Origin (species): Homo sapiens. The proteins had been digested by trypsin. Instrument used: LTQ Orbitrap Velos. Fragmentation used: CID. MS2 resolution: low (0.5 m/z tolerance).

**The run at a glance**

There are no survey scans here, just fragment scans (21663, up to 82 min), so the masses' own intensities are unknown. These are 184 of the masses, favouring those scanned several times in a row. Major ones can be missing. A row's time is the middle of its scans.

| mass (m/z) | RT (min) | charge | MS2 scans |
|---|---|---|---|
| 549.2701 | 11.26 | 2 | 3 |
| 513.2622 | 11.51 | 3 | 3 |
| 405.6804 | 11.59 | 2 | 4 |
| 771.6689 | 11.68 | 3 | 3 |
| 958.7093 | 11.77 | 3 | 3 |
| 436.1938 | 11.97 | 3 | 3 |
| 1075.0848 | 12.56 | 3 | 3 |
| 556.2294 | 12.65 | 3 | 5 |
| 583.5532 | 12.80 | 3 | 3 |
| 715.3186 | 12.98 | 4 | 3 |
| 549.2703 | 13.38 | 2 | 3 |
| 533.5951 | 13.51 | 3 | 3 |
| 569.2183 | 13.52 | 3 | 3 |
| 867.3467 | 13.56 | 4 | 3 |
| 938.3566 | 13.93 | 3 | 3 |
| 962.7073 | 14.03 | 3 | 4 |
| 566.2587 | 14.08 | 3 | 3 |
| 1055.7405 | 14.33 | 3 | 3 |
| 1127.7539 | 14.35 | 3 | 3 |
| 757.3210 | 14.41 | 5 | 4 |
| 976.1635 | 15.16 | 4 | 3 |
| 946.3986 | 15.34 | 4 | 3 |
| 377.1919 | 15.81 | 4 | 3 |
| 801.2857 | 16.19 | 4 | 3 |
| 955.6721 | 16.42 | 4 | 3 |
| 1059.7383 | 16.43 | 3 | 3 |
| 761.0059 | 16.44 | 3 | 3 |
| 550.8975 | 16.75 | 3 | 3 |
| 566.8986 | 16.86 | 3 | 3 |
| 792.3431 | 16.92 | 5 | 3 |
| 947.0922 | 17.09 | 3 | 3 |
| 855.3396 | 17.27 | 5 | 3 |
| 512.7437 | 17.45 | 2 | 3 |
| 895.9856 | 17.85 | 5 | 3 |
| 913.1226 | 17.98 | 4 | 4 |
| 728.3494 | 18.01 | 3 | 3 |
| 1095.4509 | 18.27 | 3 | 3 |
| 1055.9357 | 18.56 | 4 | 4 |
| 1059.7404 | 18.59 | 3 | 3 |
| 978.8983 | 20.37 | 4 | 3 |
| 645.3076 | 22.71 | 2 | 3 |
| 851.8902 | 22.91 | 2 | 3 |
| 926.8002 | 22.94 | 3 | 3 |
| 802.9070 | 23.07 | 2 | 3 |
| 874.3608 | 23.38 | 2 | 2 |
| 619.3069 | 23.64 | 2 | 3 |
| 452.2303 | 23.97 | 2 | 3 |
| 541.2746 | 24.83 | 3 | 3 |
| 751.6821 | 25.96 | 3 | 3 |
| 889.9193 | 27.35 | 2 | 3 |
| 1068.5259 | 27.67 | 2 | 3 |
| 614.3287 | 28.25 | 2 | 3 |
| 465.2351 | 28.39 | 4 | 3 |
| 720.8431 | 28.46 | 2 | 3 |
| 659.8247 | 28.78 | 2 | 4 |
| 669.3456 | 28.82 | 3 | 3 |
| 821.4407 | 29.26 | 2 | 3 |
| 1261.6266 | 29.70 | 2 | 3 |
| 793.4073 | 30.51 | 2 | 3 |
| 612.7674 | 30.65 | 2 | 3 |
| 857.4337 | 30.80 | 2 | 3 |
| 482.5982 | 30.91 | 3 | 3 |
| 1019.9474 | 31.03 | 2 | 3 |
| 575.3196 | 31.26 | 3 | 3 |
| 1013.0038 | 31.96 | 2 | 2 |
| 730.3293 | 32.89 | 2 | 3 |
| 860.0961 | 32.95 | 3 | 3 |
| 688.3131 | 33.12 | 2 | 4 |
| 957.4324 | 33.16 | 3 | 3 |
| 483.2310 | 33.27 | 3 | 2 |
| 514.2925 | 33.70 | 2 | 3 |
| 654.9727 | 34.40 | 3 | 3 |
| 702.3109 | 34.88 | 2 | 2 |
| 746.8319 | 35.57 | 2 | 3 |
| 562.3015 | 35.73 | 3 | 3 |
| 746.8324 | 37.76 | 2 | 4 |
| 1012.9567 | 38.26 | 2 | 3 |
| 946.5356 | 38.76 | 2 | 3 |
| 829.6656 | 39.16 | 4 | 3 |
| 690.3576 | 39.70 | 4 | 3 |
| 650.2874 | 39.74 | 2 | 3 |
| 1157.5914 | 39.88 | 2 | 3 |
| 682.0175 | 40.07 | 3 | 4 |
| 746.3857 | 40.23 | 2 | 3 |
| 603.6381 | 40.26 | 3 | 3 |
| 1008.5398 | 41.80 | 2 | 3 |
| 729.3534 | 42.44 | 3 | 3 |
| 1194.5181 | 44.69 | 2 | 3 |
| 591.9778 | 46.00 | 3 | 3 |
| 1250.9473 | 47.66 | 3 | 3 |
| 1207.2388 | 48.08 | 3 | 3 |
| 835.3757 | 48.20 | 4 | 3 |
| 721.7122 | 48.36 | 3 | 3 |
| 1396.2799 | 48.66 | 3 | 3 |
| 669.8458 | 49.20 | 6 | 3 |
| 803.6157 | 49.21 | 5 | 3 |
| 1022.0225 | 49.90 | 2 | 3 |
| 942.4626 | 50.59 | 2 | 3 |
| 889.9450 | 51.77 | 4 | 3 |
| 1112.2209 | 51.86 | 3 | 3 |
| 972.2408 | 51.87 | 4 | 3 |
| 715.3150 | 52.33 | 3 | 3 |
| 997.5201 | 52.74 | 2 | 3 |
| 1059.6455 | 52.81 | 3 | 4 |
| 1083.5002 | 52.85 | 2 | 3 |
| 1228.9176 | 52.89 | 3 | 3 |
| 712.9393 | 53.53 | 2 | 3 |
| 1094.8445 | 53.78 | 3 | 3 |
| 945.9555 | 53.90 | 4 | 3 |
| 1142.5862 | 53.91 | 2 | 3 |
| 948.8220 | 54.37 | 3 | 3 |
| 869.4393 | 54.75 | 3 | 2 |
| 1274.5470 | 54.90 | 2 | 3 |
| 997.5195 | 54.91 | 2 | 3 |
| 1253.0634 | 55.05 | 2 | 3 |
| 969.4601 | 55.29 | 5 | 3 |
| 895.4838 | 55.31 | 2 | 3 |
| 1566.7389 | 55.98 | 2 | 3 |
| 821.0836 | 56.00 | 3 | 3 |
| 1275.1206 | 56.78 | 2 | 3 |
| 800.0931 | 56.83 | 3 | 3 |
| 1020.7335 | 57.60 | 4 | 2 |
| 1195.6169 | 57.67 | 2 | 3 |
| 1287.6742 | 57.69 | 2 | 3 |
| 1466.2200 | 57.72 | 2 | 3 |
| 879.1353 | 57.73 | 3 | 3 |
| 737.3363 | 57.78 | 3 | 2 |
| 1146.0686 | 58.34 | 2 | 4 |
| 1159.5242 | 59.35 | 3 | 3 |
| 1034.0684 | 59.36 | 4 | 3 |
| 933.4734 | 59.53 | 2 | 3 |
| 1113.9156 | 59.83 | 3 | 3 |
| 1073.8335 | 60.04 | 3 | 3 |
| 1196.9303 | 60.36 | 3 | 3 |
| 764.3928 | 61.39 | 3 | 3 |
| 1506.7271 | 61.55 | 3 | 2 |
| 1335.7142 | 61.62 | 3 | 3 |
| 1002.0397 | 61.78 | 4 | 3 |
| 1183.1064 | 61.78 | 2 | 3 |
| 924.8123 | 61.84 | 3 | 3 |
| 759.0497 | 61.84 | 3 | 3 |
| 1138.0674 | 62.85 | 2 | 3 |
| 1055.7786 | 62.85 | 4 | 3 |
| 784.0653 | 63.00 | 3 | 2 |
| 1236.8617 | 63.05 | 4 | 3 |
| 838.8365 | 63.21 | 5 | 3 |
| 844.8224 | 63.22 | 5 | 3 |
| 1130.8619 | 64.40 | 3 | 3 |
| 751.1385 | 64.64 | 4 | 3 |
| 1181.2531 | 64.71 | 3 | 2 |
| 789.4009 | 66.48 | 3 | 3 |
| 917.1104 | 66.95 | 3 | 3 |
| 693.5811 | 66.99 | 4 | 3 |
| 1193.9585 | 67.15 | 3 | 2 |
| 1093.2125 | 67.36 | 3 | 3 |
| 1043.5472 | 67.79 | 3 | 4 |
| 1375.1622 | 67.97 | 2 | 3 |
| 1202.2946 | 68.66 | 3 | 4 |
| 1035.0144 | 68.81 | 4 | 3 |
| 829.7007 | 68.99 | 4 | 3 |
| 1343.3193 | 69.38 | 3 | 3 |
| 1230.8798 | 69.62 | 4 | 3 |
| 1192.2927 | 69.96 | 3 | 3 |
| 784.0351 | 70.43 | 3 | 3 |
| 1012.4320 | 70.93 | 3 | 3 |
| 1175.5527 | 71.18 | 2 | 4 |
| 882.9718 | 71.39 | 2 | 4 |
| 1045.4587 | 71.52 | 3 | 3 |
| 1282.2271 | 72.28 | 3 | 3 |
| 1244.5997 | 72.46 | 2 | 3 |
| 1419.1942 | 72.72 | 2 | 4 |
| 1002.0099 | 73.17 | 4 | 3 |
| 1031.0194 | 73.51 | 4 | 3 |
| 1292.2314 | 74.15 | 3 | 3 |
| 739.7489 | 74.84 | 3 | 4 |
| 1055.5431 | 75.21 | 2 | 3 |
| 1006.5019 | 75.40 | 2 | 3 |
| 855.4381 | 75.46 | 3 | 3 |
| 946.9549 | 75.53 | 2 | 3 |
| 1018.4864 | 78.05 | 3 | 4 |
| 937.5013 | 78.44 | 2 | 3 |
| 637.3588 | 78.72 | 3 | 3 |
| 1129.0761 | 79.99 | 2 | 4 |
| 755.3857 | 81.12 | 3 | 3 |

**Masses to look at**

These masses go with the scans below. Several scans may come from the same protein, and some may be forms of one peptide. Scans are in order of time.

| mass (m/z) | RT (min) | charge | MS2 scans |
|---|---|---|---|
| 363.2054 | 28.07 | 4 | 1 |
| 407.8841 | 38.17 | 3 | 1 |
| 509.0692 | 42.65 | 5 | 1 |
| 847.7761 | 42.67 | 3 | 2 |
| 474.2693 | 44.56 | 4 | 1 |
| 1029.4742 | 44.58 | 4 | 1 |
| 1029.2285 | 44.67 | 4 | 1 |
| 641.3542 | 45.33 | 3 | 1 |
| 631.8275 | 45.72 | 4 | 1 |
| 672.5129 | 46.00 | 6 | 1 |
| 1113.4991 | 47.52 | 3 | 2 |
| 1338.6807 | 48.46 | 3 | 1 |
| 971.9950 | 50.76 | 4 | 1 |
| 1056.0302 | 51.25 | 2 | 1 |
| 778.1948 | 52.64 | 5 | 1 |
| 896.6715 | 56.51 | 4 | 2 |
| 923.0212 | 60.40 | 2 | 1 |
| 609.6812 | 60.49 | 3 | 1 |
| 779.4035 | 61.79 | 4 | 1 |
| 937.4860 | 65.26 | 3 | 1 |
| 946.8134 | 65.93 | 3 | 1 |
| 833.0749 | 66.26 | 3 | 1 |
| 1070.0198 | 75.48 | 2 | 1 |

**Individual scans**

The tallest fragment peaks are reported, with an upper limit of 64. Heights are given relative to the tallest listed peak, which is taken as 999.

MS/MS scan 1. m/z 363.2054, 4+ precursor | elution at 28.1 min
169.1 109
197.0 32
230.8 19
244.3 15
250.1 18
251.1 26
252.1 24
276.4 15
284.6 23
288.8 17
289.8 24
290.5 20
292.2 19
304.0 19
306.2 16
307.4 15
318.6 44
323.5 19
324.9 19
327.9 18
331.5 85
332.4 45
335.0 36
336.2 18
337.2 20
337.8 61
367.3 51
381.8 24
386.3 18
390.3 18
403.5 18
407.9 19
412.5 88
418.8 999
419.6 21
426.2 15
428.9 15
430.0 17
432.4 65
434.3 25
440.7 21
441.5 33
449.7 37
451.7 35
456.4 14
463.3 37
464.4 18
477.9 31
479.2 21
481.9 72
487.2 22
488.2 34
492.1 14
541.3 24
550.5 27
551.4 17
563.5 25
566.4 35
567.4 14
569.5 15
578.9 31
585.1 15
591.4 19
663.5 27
Fragment matches: a2 (169.1), b2 (197.0), y6^2 (381.8), y11-H2O^3 (412.5), y11^3 (418.8), y7^2 (432.4), y3 (463.3), y8^2 (481.9), b5 (488.2), y9^2 (550.5), y10^2 (578.9), y5 (663.5)
Interpretation: PVPGHVTVSIC[Carbamidomethyl]RK (confidence 99%)

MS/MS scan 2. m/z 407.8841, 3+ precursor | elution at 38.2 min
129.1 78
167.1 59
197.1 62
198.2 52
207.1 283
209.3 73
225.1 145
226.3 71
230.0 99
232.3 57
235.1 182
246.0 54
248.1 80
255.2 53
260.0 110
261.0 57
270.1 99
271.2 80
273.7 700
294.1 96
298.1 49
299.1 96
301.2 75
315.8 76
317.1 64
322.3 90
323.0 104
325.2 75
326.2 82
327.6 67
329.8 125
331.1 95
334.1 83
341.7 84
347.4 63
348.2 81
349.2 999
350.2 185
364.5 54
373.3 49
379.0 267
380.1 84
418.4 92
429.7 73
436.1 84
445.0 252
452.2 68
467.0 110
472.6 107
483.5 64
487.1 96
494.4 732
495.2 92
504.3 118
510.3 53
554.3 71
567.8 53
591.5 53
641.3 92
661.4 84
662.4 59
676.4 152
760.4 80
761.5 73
Fragment matches: a2 (207.1), b2 (235.1), y4^2 (273.7), y2 or y5-H2O^2 (322.3), y5^2 (331.1), b3 (334.1), y9^3 (379.0), y7^2 (445.0), y8^2 (494.4), y9^2 (567.8), y5 (661.4), b6 (676.4), y6 (760.4)
Interpretation: SFVKVDSHFR (confidence 99%)

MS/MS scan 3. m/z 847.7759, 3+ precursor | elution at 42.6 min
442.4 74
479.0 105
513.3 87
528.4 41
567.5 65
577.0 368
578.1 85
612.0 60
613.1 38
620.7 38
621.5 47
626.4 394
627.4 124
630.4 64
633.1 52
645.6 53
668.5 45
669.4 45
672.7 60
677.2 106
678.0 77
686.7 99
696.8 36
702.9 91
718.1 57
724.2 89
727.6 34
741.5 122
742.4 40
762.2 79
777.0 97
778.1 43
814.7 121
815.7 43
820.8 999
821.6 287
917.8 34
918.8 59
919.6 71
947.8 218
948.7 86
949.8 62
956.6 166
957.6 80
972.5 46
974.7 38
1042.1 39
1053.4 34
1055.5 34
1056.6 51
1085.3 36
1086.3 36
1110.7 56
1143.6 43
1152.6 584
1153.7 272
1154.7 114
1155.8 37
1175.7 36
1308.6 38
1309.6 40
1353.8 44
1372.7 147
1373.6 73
Fragment matches: y4 (442.4), y9^2 (479.0), y5 (513.3), y10^2 (528.4), y11^2 (577.0), y6 (626.4), y6+i (627.4), b12-H2O^2 or b12-NH3^2 (686.7), y7 (741.5), y7+i (742.4), y15^2 (777.0), y18^2 (947.8), y9 (956.6), y9+i (957.6), b8-NH3 (972.5), y20^2 (1085.3), y11 (1152.6), y11+i (1153.7)
Interpretation: QEDM[Oxidation]KGHFSISIPVKSDIAPVAR (confidence 99%)

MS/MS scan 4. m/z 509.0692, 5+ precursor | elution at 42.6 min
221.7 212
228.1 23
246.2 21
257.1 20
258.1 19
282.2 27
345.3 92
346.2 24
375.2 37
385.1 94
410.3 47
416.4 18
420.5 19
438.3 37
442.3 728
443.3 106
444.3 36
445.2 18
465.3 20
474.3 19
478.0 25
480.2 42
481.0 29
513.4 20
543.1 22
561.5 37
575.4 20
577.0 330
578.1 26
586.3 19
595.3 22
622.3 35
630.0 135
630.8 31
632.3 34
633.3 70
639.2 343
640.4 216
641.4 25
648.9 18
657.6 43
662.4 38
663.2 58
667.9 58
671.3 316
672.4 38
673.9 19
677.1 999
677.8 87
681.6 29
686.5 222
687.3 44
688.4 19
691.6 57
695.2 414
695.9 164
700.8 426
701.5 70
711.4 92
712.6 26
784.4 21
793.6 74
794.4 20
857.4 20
Fragment matches: y4^2 (221.7), y2 (246.2), y3 (345.3), y11^3 (385.1), y4 (442.3), y4+i (443.3), y11^2 (577.0), b11-H2O^2 (630.0), b11^2 (639.2), y13^2 (677.1), b12-H2O^2 (686.5), b12^2 (695.2), b19^3 (700.8), b14^2 (793.6)
Interpretation: QEDM[Oxidation]KGHFSISIPVKSDIAPVAR (confidence 98%)

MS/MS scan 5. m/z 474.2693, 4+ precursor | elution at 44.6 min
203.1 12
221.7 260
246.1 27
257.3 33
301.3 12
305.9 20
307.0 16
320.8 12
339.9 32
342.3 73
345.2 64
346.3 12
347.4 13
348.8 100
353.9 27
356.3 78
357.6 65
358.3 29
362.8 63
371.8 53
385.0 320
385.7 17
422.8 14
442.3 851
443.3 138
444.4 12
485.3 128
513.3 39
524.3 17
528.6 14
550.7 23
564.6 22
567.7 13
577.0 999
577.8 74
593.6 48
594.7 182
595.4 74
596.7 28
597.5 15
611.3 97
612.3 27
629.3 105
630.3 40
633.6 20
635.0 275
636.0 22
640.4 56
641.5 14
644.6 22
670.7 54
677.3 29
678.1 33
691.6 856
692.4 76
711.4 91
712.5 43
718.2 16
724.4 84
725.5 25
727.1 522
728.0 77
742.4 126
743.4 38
Against scan 3, this peptide measures about 647.26 Da lighter. The peaks in common include scan 3's y4, y5 and y11^2.
Fragment matches: y4^2 (221.7), y2 (246.1), b3 (342.3), y3 (345.2), y11^3 (385.0), y4 (442.3), y4+i (443.3), b14^3 (485.3), y5 (513.3), y11^2 (577.0), b6-H2O (611.3), b6-H2O+i (612.3), b6 (629.3), b6+i (630.3), b12^2 (635.0), b13^2 (691.6), b7-H2O or y7-NH3 (724.4), b14^2 (727.1), b7 (742.4), b7+i (743.4)
Interpretation: GHFSISIPVKSDIAPVAR (confidence 99%)

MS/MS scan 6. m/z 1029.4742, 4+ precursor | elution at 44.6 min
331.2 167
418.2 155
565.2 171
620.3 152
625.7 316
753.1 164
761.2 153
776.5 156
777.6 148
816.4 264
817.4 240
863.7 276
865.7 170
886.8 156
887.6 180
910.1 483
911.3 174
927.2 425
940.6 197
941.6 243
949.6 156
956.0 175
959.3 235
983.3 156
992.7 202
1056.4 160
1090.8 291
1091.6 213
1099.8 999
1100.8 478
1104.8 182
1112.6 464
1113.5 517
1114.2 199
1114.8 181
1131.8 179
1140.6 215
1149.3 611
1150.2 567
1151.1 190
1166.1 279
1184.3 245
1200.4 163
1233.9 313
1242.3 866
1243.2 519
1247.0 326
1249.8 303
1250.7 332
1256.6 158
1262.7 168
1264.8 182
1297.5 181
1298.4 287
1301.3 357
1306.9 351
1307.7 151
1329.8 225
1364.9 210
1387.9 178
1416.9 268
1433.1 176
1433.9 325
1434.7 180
Fragment matches: y3 (331.2), y4 (418.2), y5 (565.2), y11^2 (625.7), b12^2 (753.1), b21^3 (886.8), b14^2 (910.1), y16^2 (927.2), y8 (940.6), y18^2 (1056.4), y19^2 (1099.8), y10 (1112.6), y28^3 or b27^3 (1113.5), y20^2 (1149.3), b29^3 (1184.3), b19^2 (1200.4), y21^2 (1242.3), y31^3 (1247.0), y11 (1249.8), y32^3 (1301.3), b21^2 (1329.8), y23^2 (1387.9), b23^2 (1433.9)
Interpretation: VN[Deamidated]YKDRSPC[Carbamidomethyl]YGYQWVSEEHEEAHHTAYLVFSPSK (confidence 45%) / VNYKDRSPC[Carbamidomethyl]YGYQ[Deamidated]WVSEEHEEAHHTAYLVFSPSK (confidence 25%) / VNYKDRSPC[Carbamidomethyl]YGYQWVSEEHEEAHHTAYLVFSPSK with an M+1 precursor (confidence 10%) / VNYKDR[Deamidated]SPC[Carbamidomethyl]YGYQWVSEEHEEAHHTAYLVFSPSK (confidence 5%) / another sequence or form (confidence 15%)

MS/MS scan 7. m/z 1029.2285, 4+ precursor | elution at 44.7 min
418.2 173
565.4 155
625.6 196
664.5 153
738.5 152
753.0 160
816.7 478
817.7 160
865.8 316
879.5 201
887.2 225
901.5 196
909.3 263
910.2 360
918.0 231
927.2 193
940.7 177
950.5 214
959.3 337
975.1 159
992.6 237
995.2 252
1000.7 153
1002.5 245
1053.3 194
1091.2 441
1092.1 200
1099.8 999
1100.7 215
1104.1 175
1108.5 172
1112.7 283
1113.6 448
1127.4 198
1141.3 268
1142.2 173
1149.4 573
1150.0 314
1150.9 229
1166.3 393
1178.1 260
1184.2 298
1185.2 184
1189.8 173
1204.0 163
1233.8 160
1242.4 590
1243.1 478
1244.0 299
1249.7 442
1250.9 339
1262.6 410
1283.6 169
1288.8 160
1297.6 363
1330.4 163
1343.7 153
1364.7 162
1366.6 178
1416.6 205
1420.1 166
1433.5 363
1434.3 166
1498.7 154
Fragment matches: y4 (418.2), y5 (565.4), y11^2 (625.6), y6 (664.5), b13^2 (816.7), b14^2 (909.3), b22^3 (910.2), y16^2 (927.2), y8 (940.7), b15^2 (959.3), b16^2 (1002.5), y19^2 (1099.8), y10 (1112.7), y28^3 or b27^3 (1113.6), y20^2 (1149.4), y30^3 (1204.0), y21^2 (1242.4), y11 (1249.7), b10 (1283.6), b22^2 (1364.7), y24^2 (1416.6), b23^2 (1433.5)
Interpretation: VNYKDRSPC[Carbamidomethyl]YGYQWVSEEHEEAHHTAYLVFSPSK (confidence 90%)

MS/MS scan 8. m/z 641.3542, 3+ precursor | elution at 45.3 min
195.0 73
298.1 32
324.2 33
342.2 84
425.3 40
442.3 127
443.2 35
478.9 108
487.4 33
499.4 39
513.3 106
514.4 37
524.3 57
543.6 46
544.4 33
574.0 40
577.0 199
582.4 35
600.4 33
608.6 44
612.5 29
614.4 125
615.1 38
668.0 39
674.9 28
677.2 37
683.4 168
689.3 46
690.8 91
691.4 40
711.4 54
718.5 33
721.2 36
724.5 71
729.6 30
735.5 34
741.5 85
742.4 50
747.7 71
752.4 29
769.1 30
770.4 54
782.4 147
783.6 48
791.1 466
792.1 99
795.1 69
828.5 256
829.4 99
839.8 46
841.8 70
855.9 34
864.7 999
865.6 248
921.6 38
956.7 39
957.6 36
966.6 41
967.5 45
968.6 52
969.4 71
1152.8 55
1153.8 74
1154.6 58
Compared with scan 5, the neutral mass is about 27.99 Da heavier. Recurring here: scan 5's b3, y4 and y5. Shifted by that mass: scan 5's b7 to 770.4.
Fragment matches: b2 (195.0), b3-H2O (324.2), b3 (342.2), y4 (442.3), y4+i (443.2), y9^2 (478.9), y5 (513.3), y5+i (514.4), b5-H2O (524.3), y11^2 or y16^3 (577.0), y13^2 (690.8), y7 (741.5), b7-H2O (752.4), b7 (770.4), y15-NH3^2 or y15-H2O^2 (782.4), y15^2 (791.1), y8 (828.5), y8+i (829.4), y16^2 (864.7), y9 (956.7), b9 (966.6), y11 (1152.8)
Interpretation: GHFSIS[Formyl]IPVKSDIAPVAR (confidence 80%) / another sequence or form (confidence 20%)

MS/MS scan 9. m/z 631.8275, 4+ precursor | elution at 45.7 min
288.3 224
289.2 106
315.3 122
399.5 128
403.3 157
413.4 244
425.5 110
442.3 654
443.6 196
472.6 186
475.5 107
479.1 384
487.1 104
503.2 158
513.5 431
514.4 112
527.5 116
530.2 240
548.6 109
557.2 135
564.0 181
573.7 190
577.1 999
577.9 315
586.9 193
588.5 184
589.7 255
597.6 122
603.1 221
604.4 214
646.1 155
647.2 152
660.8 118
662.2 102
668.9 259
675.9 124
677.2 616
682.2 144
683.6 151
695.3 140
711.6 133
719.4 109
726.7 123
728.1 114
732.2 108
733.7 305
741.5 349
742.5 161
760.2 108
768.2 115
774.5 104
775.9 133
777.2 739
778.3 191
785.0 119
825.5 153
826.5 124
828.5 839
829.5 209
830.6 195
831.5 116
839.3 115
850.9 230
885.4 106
Against scan 3, the neutral mass is about 17.02 Da lighter. Recurring here: scan 3's y4, y5, y7, y9^2, y11^2 and y15^2.
Fragment matches: b7^2 (413.4), y4 (442.3), y9^2 (479.1), b4 (503.2), y5 (513.5), y5+i (514.4), y11^2 (577.1), b10^2 (586.9), y13^2 (677.2), y14^2 (733.7), y7 (741.5), y7+i (742.5), y15^2 (777.2), b14^2 (785.0), b7 (825.5), y8 (828.5), y8+i (829.5), y16^2 (850.9)
Interpretation: [Gln->pyro-Glu]-QEDM[Oxidation]KGHFSISIPVKSDIAPVAR (confidence 99%)

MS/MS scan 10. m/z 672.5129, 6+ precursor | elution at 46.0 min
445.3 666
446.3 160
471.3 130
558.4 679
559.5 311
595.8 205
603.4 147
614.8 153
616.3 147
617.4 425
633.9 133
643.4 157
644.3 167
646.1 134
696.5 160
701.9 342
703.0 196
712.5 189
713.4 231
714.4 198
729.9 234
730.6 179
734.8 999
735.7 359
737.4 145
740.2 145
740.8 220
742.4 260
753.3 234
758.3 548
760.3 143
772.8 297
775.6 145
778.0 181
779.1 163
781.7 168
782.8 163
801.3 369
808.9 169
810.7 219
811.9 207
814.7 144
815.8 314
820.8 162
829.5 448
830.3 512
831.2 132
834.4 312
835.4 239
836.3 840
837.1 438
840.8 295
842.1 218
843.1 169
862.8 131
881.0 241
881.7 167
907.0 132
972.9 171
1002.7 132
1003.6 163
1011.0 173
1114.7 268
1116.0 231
Fragment matches: y4 (445.3), y4+i (446.3), b4 (471.3), y5 (558.4), y5+i (559.5), b12^2 (712.5), b6 (713.4), y8 (829.5), b14^2 (840.8), y11 (1114.7)
Interpretation: SFVHLEPM[Oxidation]SHELPC[Carbamidomethyl]GHTQTVQAHYILN[Deamidated]GGTLLGLKK (confidence 65%) / SFVHLEPM[Oxidation]SHELPC[Carbamidomethyl]GHTQTVQAHYILNGGTLLGLKK with an M+1 precursor (confidence 10%) / another sequence or form (confidence 25%)

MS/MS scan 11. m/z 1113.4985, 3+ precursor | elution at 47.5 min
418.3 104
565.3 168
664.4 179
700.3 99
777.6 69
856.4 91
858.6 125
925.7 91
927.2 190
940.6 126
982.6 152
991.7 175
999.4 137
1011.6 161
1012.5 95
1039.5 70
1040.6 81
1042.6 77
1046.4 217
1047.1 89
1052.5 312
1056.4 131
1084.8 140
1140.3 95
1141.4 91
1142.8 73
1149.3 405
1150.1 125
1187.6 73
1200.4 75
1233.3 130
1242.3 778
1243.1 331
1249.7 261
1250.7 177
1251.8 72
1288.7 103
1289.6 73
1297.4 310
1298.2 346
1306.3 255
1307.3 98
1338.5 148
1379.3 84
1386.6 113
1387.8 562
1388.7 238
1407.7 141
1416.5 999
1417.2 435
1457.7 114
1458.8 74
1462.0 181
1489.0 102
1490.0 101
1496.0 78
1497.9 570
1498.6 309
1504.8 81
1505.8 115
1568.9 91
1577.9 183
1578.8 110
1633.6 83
Against scan 7, this peptide measures about 775.41 Da lighter. Shared peaks include that scan's y5, y6, y8, y11, y16^2, y20^2, y21^2 and y24^2.
Fragment matches: y4 (418.3), y5 (565.3), y6 (664.4), a6 (700.3), y7 (777.6), b7 (856.4), y15^2 (858.6), y23^3 or b23^3 (925.7), y16^2 (927.2), y8 (940.6), y17-H2O^2 (982.6), y17^2 (991.7), y9 (1011.6), y9+i (1012.5), y18-H2O^2 (1047.1), y26^3 (1052.5), y18^2 (1056.4), y27^3 (1084.8), y20^2 (1149.3), y21-H2O^2 (1233.3), y21^2 (1242.3), y11 (1249.7), y11+i (1250.7), y22^2 (1306.3), b22^2 (1338.5), y12 (1386.6), y23^2 or b23^2 (1387.8), y24^2 (1416.5), y13 (1457.7), y13+i (1458.8), y25^2 (1497.9), b25^2 (1504.8), y26^2 (1577.9)
Interpretation: SPC[Carbamidomethyl]YGYQWVSEEHEEAHHTAYLVFSPSK (confidence 99%)

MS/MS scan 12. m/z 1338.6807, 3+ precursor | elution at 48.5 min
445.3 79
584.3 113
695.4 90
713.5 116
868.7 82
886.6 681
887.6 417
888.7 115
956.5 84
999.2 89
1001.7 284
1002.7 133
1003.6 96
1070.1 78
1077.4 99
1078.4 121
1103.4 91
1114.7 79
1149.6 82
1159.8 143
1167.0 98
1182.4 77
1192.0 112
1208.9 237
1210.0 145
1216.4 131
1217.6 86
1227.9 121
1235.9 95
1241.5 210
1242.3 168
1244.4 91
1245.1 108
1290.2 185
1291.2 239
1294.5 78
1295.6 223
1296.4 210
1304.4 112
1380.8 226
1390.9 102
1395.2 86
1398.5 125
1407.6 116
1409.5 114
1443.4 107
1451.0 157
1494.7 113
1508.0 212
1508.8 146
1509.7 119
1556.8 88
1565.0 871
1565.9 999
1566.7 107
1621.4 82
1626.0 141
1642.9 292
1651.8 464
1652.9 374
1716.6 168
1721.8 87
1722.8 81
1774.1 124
Fragment matches: y4 (445.3), b5 (584.3), b6 (713.5), y9 (886.6), y9+i (887.6), y10 (1001.7), y10+i (1002.7), y20^2 (1078.4), y11 (1114.7), y32^3 (1182.4), b21^2 (1208.9), y12 or y33^3 (1227.9), b22^2 (1244.4), b35^3 (1290.2), b11 (1294.5), y24^2 (1304.4), y13 (1390.9), b12 (1407.6), b25^2 (1451.0), b27^2 (1565.0), b15 (1721.8), b15+i (1722.8)
Interpretation: SFVHLEPMSHELPC[Carbamidomethyl]GHTQTVQAHYILN[Deamidated]GGTLLGLKK (confidence 90%)

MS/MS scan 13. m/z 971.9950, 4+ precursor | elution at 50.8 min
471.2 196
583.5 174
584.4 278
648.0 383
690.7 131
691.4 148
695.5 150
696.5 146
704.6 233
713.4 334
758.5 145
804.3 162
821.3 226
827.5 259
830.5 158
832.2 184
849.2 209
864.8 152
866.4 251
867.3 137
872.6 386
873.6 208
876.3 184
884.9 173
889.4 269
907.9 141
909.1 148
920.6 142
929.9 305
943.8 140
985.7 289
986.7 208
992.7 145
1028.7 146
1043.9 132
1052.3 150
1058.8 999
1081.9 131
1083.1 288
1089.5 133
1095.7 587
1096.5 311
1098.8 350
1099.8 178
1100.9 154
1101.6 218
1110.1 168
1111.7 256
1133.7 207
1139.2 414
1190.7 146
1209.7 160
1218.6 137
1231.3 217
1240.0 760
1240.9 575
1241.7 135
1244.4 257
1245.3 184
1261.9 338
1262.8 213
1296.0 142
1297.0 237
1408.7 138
Compared with scan 12, the neutral mass is about 129.07 Da lighter. Recurring here: scan 12's b5, b6 and b22^2. Moved by the same mass, divided by the ion's charge: scan 12's y10 to 872.6 (y9 here), y11 to 985.7 (y10 here), y13 to 1261.9 (y12 here), y24^2 to 1240.0 (y23^2 here), y32^3 to 1139.2 (y31^3 here).
Fragment matches: b4 or b8^2 (471.2), b10^2 (583.5), b5 (584.4), b11^2 (648.0), b12^2 (704.6), b6 (713.4), y8 (758.5), y16^2 (849.2), y9 (872.6), y9+i (873.6), y25^3 (907.9), b16^2 or b24^3 (929.9), y10 (985.7), y10+i (986.7), b9 (1028.7), y11 (1098.8), y11+i (1099.8), y31^3 (1139.2), y23^2 (1240.0), b22^2 (1244.4), y12 (1261.9), y12+i (1262.8)
Interpretation: SFVHLEPMSHELPC[Carbamidomethyl]GHTQTVQAHYILNGGTLLGLK (confidence 99%)

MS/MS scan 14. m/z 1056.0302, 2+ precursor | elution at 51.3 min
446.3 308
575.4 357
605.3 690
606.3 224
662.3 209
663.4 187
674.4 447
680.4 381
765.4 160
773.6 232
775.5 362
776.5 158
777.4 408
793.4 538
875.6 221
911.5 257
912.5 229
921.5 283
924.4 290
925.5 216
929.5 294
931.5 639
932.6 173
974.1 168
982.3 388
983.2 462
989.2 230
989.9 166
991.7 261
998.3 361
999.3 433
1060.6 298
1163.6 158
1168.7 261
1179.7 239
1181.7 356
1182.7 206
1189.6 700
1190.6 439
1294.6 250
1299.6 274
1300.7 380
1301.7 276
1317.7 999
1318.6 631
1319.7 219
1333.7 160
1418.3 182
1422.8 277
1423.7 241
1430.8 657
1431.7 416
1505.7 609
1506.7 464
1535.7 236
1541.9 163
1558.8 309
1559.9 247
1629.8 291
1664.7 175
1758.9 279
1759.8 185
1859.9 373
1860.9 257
Fragment matches: y4 (446.3), y5 (575.4), b6-H2O (662.3), y6 (674.4), b6 (680.4), a7 (765.4), y7 (773.6), b7-H2O (775.5), b7 (793.4), b8 (921.5), y9 (931.5), y9+i (932.6), y18^2 (999.3), y10 (1060.6), b10 (1179.7), y11 (1189.6), y11+i (1190.6), y12-H2O (1299.6), y12 (1317.7), y12+i (1318.6), y13 (1430.8), y13+i (1431.7), b14 (1535.7), y14 (1558.8), y14+i (1559.9), y15 (1629.8), b15 (1664.7), y16 (1758.9), y16+i (1759.8), y17 (1859.9)
Interpretation: LHTEAQIQEEGTVVELTGR with an M+1 precursor (confidence 90%)

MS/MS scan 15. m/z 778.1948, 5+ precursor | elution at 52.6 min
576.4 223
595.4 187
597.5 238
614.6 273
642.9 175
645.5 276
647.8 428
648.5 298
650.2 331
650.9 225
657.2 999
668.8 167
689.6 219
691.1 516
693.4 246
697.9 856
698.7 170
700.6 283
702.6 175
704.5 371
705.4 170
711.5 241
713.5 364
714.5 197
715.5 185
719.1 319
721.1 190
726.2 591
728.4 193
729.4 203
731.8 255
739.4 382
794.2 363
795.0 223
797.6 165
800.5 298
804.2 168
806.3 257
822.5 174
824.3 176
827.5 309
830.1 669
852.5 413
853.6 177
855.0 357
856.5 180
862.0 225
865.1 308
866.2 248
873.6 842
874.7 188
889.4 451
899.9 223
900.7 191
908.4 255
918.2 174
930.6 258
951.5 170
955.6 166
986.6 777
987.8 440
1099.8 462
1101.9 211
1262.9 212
Fragment matches: y13^2 (700.6), b12^2 (704.5), b6 (713.5), b6+i (714.5), y23^3 (827.5), b22^3 (830.1), y24^3 (865.1), y9 (873.6), y9+i (874.7), y10 (986.6), y10+i (987.8), y11 (1099.8), y12 (1262.9)
Interpretation: SFVHLEPMSHELPC[Carbamidomethyl]GHTQTVQAHYILN[Deamidated]GGTLLGLK with an M+1 precursor (confidence 85%) / another sequence or form (confidence 15%)

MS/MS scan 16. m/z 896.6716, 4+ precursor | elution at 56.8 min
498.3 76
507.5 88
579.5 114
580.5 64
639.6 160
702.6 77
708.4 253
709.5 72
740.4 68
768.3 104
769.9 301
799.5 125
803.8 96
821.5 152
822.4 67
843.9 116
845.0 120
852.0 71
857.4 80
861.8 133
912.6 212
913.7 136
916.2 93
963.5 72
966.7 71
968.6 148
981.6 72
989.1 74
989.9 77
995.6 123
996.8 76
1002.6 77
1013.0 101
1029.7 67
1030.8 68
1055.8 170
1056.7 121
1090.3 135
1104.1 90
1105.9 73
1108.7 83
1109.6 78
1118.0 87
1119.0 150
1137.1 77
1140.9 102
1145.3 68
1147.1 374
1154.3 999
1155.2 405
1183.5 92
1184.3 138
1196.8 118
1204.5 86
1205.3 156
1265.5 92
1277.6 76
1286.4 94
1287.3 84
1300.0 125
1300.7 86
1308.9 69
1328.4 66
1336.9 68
Fragment matches: b9^2 (507.5), b11^2 (639.6), y6 (708.4), y6+i (709.5), y20^3 (769.9), b7 (799.5), y21^3 (803.8), y7 (821.5), y7+i (822.4), b8 (912.6), b8+i (913.7), y8 (968.6), b9-H2O (995.6), y20-H2O^2 (1145.3), y20^2 (1154.3), b22^2 (1265.5), y22^2 (1286.4), b23^2 (1308.9), y23^2 (1336.9)
Interpretation: HNVYIN[Deamidated]GITYTPVSSTNEKDMYSFLEDM[Oxidation]GLK (confidence 75%) / HN[Deamidated]VYINGITYTPVSSTNEKDMYSFLEDM[Oxidation]GLK (confidence 20%)

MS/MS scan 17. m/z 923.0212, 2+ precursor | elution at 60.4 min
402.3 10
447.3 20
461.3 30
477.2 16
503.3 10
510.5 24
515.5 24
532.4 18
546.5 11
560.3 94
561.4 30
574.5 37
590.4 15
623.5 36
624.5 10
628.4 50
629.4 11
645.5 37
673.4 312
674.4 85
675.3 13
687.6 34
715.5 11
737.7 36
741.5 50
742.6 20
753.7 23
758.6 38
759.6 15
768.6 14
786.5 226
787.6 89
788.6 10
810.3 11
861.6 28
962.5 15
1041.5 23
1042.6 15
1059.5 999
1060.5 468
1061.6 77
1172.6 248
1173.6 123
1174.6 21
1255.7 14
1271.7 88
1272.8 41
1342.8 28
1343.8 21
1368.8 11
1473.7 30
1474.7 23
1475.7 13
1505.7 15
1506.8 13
Fragment matches: y5 (477.2), b4 (503.3), b5 (574.5), a6 (645.5), b6 (673.4), b6+i (674.4), y15^2 (753.7), a7 (758.6), b7 (786.5), b7+i (787.6), y9 (861.6), y11 (1059.5), y11+i (1060.5), y12 (1172.6), y12+i (1173.6), y13 (1271.7), y13+i (1272.8), y14 (1342.8), y14+i (1343.8), b13 (1368.8)
Interpretation: LLIYAVLPTGDVIGDSAK (confidence 99%)

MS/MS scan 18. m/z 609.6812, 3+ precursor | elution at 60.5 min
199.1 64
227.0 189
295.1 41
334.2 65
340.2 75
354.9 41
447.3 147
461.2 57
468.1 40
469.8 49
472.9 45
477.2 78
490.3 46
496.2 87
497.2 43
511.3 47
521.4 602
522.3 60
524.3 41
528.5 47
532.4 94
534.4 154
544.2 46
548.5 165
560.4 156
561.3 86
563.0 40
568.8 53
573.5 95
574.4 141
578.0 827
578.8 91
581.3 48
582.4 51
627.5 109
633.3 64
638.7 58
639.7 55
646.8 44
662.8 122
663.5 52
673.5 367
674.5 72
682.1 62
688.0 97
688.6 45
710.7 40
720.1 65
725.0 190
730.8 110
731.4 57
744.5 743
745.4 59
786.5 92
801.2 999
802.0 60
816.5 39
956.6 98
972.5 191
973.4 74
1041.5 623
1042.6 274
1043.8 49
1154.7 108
Relative to scan 17, this peptide measures about 18.01 Da lighter. Shared peaks include scan 17's b5, b6, b7 and y5. Moved by the same mass, divided by the ion's charge: that scan's y11 to 1041.5, y12 to 1154.7, y15^2 to 744.5.
Fragment matches: a2 (199.1), b2 (227.0), b3 (340.2), y10^2 (472.9), y5 (477.2), y11^2 (521.4), b5 (574.4), y12^2 (578.0), y13^2 (627.5), y14^2 (662.8), b6 (673.5), b6+i (674.5), y15^2 (744.5), b7 (786.5), y16^2 (801.2), y11 (1041.5), y11+i (1042.6), y12 (1154.7)
Interpretation: LLIYAVLPT[Dehydrated]GDVIGDSAK (confidence 60%) / LLIYAVLPTGD[Dehydrated]VIGDSAK (confidence 15%) / LLIYAVLPTGDVIGD[Dehydrated]SAK (confidence 5%) / LLIYAVLPTGDVIGDS[Dehydrated]AK (confidence 5%) / another sequence or form (confidence 15%)

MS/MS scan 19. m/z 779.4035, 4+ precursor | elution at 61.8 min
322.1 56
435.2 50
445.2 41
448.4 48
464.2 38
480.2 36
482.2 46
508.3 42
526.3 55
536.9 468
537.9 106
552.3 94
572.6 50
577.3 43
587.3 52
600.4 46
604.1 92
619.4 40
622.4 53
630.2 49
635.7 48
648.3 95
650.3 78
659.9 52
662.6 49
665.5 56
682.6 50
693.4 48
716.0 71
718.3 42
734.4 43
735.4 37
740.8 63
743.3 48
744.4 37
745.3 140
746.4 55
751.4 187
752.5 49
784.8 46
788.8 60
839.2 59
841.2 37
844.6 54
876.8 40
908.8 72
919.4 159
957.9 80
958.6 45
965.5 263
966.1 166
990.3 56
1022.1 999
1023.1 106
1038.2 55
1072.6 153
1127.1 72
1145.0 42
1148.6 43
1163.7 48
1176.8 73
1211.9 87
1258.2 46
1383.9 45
Fragment matches: y9^2 (536.9), y5 (600.4), y6-H2O (745.3), b24^3 (957.9), b16^2 (965.5), b17^2 (1022.1), y9 (1072.6), b19^2 (1127.1), b20^2 (1176.8), b21^2 (1258.2)
Interpretation: FRVVSMDEN[Deamidated]FHPLNELIPLVYIQDPK (confidence 25%) / FRVVSMDENFHPLN[Deamidated]ELIPLVYIQDPK (confidence 15%) / another sequence or form (confidence 60%)

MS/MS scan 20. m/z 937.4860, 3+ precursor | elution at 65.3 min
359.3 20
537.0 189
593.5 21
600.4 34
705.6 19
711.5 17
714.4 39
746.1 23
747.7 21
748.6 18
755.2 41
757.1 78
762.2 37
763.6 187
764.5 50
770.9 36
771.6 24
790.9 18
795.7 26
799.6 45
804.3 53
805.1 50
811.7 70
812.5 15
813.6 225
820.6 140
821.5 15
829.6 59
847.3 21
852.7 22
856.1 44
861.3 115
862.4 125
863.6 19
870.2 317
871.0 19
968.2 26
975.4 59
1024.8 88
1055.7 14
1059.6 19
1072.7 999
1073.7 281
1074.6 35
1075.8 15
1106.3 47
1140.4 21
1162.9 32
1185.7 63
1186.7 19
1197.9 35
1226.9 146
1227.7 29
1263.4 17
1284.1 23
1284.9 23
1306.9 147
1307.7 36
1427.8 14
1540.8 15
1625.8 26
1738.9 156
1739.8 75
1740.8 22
Fragment matches: y9^2 (537.0), y10^2 (593.5), y5 (600.4), y12^2 (714.4), b13^2 (757.1), y6 (763.6), y6+i (764.5), y13^2 (771.6), b14^2 (813.6), b15-H2O^2 (861.3), y7 (862.4), y7+i (863.6), b15^2 (870.2), b18^2 (1024.8), b9 (1059.6), y9 (1072.7), y9+i (1073.7), b19^2 (1106.3), y19^2 (1140.4), b20^2 (1162.9), y10 (1185.7), y10+i (1186.7), y20^2 (1197.9), b21^2 (1226.9), b22^2 (1284.1), y22^2 (1306.9), y12 (1427.8), b14 (1625.8), b15 (1738.9), b15+i (1739.8)
Interpretation: VVSMDENFHPLNELIPLVYIQDPK (confidence 99%)

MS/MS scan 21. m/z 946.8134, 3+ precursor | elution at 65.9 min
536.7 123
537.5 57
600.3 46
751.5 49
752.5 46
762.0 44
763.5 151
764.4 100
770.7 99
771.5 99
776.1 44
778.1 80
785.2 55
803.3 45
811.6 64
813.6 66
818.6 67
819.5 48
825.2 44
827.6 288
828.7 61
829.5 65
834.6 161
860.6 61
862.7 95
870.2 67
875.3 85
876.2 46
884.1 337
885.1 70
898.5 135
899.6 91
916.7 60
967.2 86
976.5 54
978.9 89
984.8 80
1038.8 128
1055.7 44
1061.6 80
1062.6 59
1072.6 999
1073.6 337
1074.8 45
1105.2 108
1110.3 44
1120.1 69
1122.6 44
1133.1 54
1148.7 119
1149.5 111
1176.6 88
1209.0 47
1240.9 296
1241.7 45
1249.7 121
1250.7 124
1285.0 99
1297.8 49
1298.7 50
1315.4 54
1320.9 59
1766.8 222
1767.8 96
Compared with scan 20, this peptide measures about 27.98 Da heavier. Shared peaks include scan 20's y5, y6, y7, y9 and y9^2. Shifted by that mass, divided by the ion's charge: that scan's b13^2 to 770.7, b14^2 to 827.6, b15 to 1766.8, b15^2 to 884.1, b18^2 to 1038.8.
Fragment matches: y9^2 (536.7), y5 (600.3), b13-H2O^2 (762.0), y6 (763.5), b13^2 (770.7), b7 (803.3), b14-H2O^2 (818.6), b14^2 (827.6), y7 (862.7), b15^2 (884.1), b18^2 (1038.8), y9 (1072.6), y9+i (1073.6), b19^2 (1120.1), b20^2 (1176.6), b21^2 (1240.9), b11 (1297.8), y22^2 (1320.9), b15 (1766.8), b15+i (1767.8)
Interpretation: VVS[Formyl]MDENFHPLNELIPLVYIQDPK (confidence 65%) / [Formyl]-VVSMDENFHPLNELIPLVYIQDPK (confidence 10%) / another sequence or form (confidence 25%)

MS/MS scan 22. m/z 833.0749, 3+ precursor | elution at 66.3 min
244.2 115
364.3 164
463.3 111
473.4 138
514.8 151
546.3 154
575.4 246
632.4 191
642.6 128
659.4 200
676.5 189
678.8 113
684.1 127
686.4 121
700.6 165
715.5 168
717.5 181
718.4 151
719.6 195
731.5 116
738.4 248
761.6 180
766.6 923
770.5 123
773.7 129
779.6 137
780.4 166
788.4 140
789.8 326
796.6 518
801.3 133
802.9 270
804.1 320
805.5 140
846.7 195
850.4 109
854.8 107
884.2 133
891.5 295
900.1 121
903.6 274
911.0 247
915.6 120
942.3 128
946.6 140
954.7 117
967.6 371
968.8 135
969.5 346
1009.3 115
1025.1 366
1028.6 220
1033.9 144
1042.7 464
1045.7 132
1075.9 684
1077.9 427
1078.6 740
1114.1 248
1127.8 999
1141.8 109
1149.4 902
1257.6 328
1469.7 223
Fragment matches: y2 (244.2), y9^2 or b9^2 (514.8), b5-H2O (546.3), y6 (632.4), b6-H2O (659.4), b12^2 or y12^2 (678.8), y19^3 (717.5), y7 (731.5), y20^3 (766.6), b7-H2O (788.4), b14^2 (804.1), y15^2 (846.7), b15^2 (884.2), y8 (891.5), y16^2 (911.0), y17^2 (967.6), y18^2 (1025.1), y9 (1028.6), b18^2 (1042.7), y19^2 (1075.9), b19^2 (1077.9), b20^2 (1127.8), y10 (1141.8), y20^2 (1149.4), b11 (1257.6), b13 or y13 (1469.7)
Interpretation: SLFTDLEAENDVLHC[Carbamidomethyl]VAFAVPK and a sodium ion in place of a proton (+21.982 Da), position not fixed by the fragments (confidence 90%)

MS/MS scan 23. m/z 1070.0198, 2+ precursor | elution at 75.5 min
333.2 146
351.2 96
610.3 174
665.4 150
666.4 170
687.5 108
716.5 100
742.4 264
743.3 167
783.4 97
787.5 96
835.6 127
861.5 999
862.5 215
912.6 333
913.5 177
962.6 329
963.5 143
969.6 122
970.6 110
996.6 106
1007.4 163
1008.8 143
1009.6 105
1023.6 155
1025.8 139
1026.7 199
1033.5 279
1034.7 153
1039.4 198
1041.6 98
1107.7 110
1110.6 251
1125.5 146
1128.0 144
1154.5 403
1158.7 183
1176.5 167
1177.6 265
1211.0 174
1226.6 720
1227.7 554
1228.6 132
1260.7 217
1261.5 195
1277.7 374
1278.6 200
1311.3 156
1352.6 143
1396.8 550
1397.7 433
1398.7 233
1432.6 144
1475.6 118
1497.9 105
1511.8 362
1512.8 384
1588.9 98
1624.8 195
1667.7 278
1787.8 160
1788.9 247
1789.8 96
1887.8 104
Fragment matches: b5-H2O (610.3), y6 (665.4), b6 (743.3), b7-NH3 (783.4), y8 (861.5), y8+i (862.5), b8 (913.5), y9 (962.6), y9+i (963.5), b9-H2O (996.6), y10 (1125.5), b10 (1177.6), y11 (1226.6), y11+i (1227.7), b11-H2O (1260.7), b11 (1278.6), y13 (1396.8), y13+i (1397.7), y14 (1511.8), y14+i (1512.8), y15 (1624.8), y16 (1787.8)
Interpretation: HN[Deamidated]VYIN[Deamidated]GITYTPVSSTNEK (confidence 99%)

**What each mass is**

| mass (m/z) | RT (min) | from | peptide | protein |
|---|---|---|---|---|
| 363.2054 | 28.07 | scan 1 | PVPGHVTVSIC[Carbamidomethyl]RK | A2M |
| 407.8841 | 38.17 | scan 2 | SFVKVDSHFR | A2M |
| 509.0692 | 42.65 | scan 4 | QEDM[Oxidation]KGHFSISIPVKSDIAPVAR | A2M |
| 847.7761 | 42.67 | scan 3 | QEDM[Oxidation]KGHFSISIPVKSDIAPVAR | A2M |
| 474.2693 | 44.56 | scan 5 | GHFSISIPVKSDIAPVAR | A2M |
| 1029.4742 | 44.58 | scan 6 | VN[Deamidated]YKDRSPC[Carbamidomethyl]YGYQWVSEEHEEAHHTAYLVFSPSK (modification uncertain) | A2M |
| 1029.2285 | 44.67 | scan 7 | VNYKDRSPC[Carbamidomethyl]YGYQWVSEEHEEAHHTAYLVFSPSK | A2M |
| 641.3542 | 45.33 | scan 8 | GHFSIS[Formyl]IPVKSDIAPVAR (uncertain) | A2M, if the peptide is right |
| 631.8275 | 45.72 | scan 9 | [Gln->pyro-Glu]-QEDM[Oxidation]KGHFSISIPVKSDIAPVAR | A2M |
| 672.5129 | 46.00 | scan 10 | SFVHLEPM[Oxidation]SHELPC[Carbamidomethyl]GHTQTVQAHYILN[Deamidated]GGTLLGLKK (uncertain) | A2M, if the peptide is right |
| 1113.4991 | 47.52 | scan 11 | SPC[Carbamidomethyl]YGYQWVSEEHEEAHHTAYLVFSPSK | A2M |
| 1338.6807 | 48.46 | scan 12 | SFVHLEPMSHELPC[Carbamidomethyl]GHTQTVQAHYILN[Deamidated]GGTLLGLKK | A2M |
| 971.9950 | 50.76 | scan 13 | SFVHLEPMSHELPC[Carbamidomethyl]GHTQTVQAHYILNGGTLLGLK | A2M |
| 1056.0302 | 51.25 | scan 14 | LHTEAQIQEEGTVVELTGR with an M+1 precursor | A2M |
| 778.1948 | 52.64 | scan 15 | SFVHLEPMSHELPC[Carbamidomethyl]GHTQTVQAHYILN[Deamidated]GGTLLGLK with an M+1 precursor | A2M |
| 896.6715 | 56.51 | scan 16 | HNVYIN[Deamidated]GITYTPVSSTNEKDMYSFLEDM[Oxidation]GLK (site uncertain) | A2M |
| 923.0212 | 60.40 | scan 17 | LLIYAVLPTGDVIGDSAK | A2M |
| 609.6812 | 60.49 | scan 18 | LLIYAVLPT[Dehydrated]GDVIGDSAK (site uncertain) | A2M |
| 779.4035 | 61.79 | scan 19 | FRVVSMDEN[Deamidated]FHPLNELIPLVYIQDPK (only a guess) | A2M, if the peptide is right |
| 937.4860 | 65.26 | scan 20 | VVSMDENFHPLNELIPLVYIQDPK | A2M |
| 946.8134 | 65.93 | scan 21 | VVS[Formyl]MDENFHPLNELIPLVYIQDPK (uncertain) | A2M, if the peptide is right |
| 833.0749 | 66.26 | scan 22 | SLFTDLEAENDVLHC[Carbamidomethyl]VAFAVPK plus a sodium ion in place of a proton (+21.982 Da), site not determined | A2M |
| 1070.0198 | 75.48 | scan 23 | HN[Deamidated]VYIN[Deamidated]GITYTPVSSTNEK | A2M |

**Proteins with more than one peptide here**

- Scans 1, 2, 3, 4, 5, 6, 7, 9, 11, 12, 13, 14, 15, 16, 17, 18, 20, 22 and 23: 14 peptides of Alpha-2-macroglobulin (A2M, P01023). These scans cover residues 72-93, 148-171, 259-271, 320-338, 351-360, 423-492, 517-557 and 646-676 of its 1474 residues. Scans 8, 10, 19 and 21 may belong here too.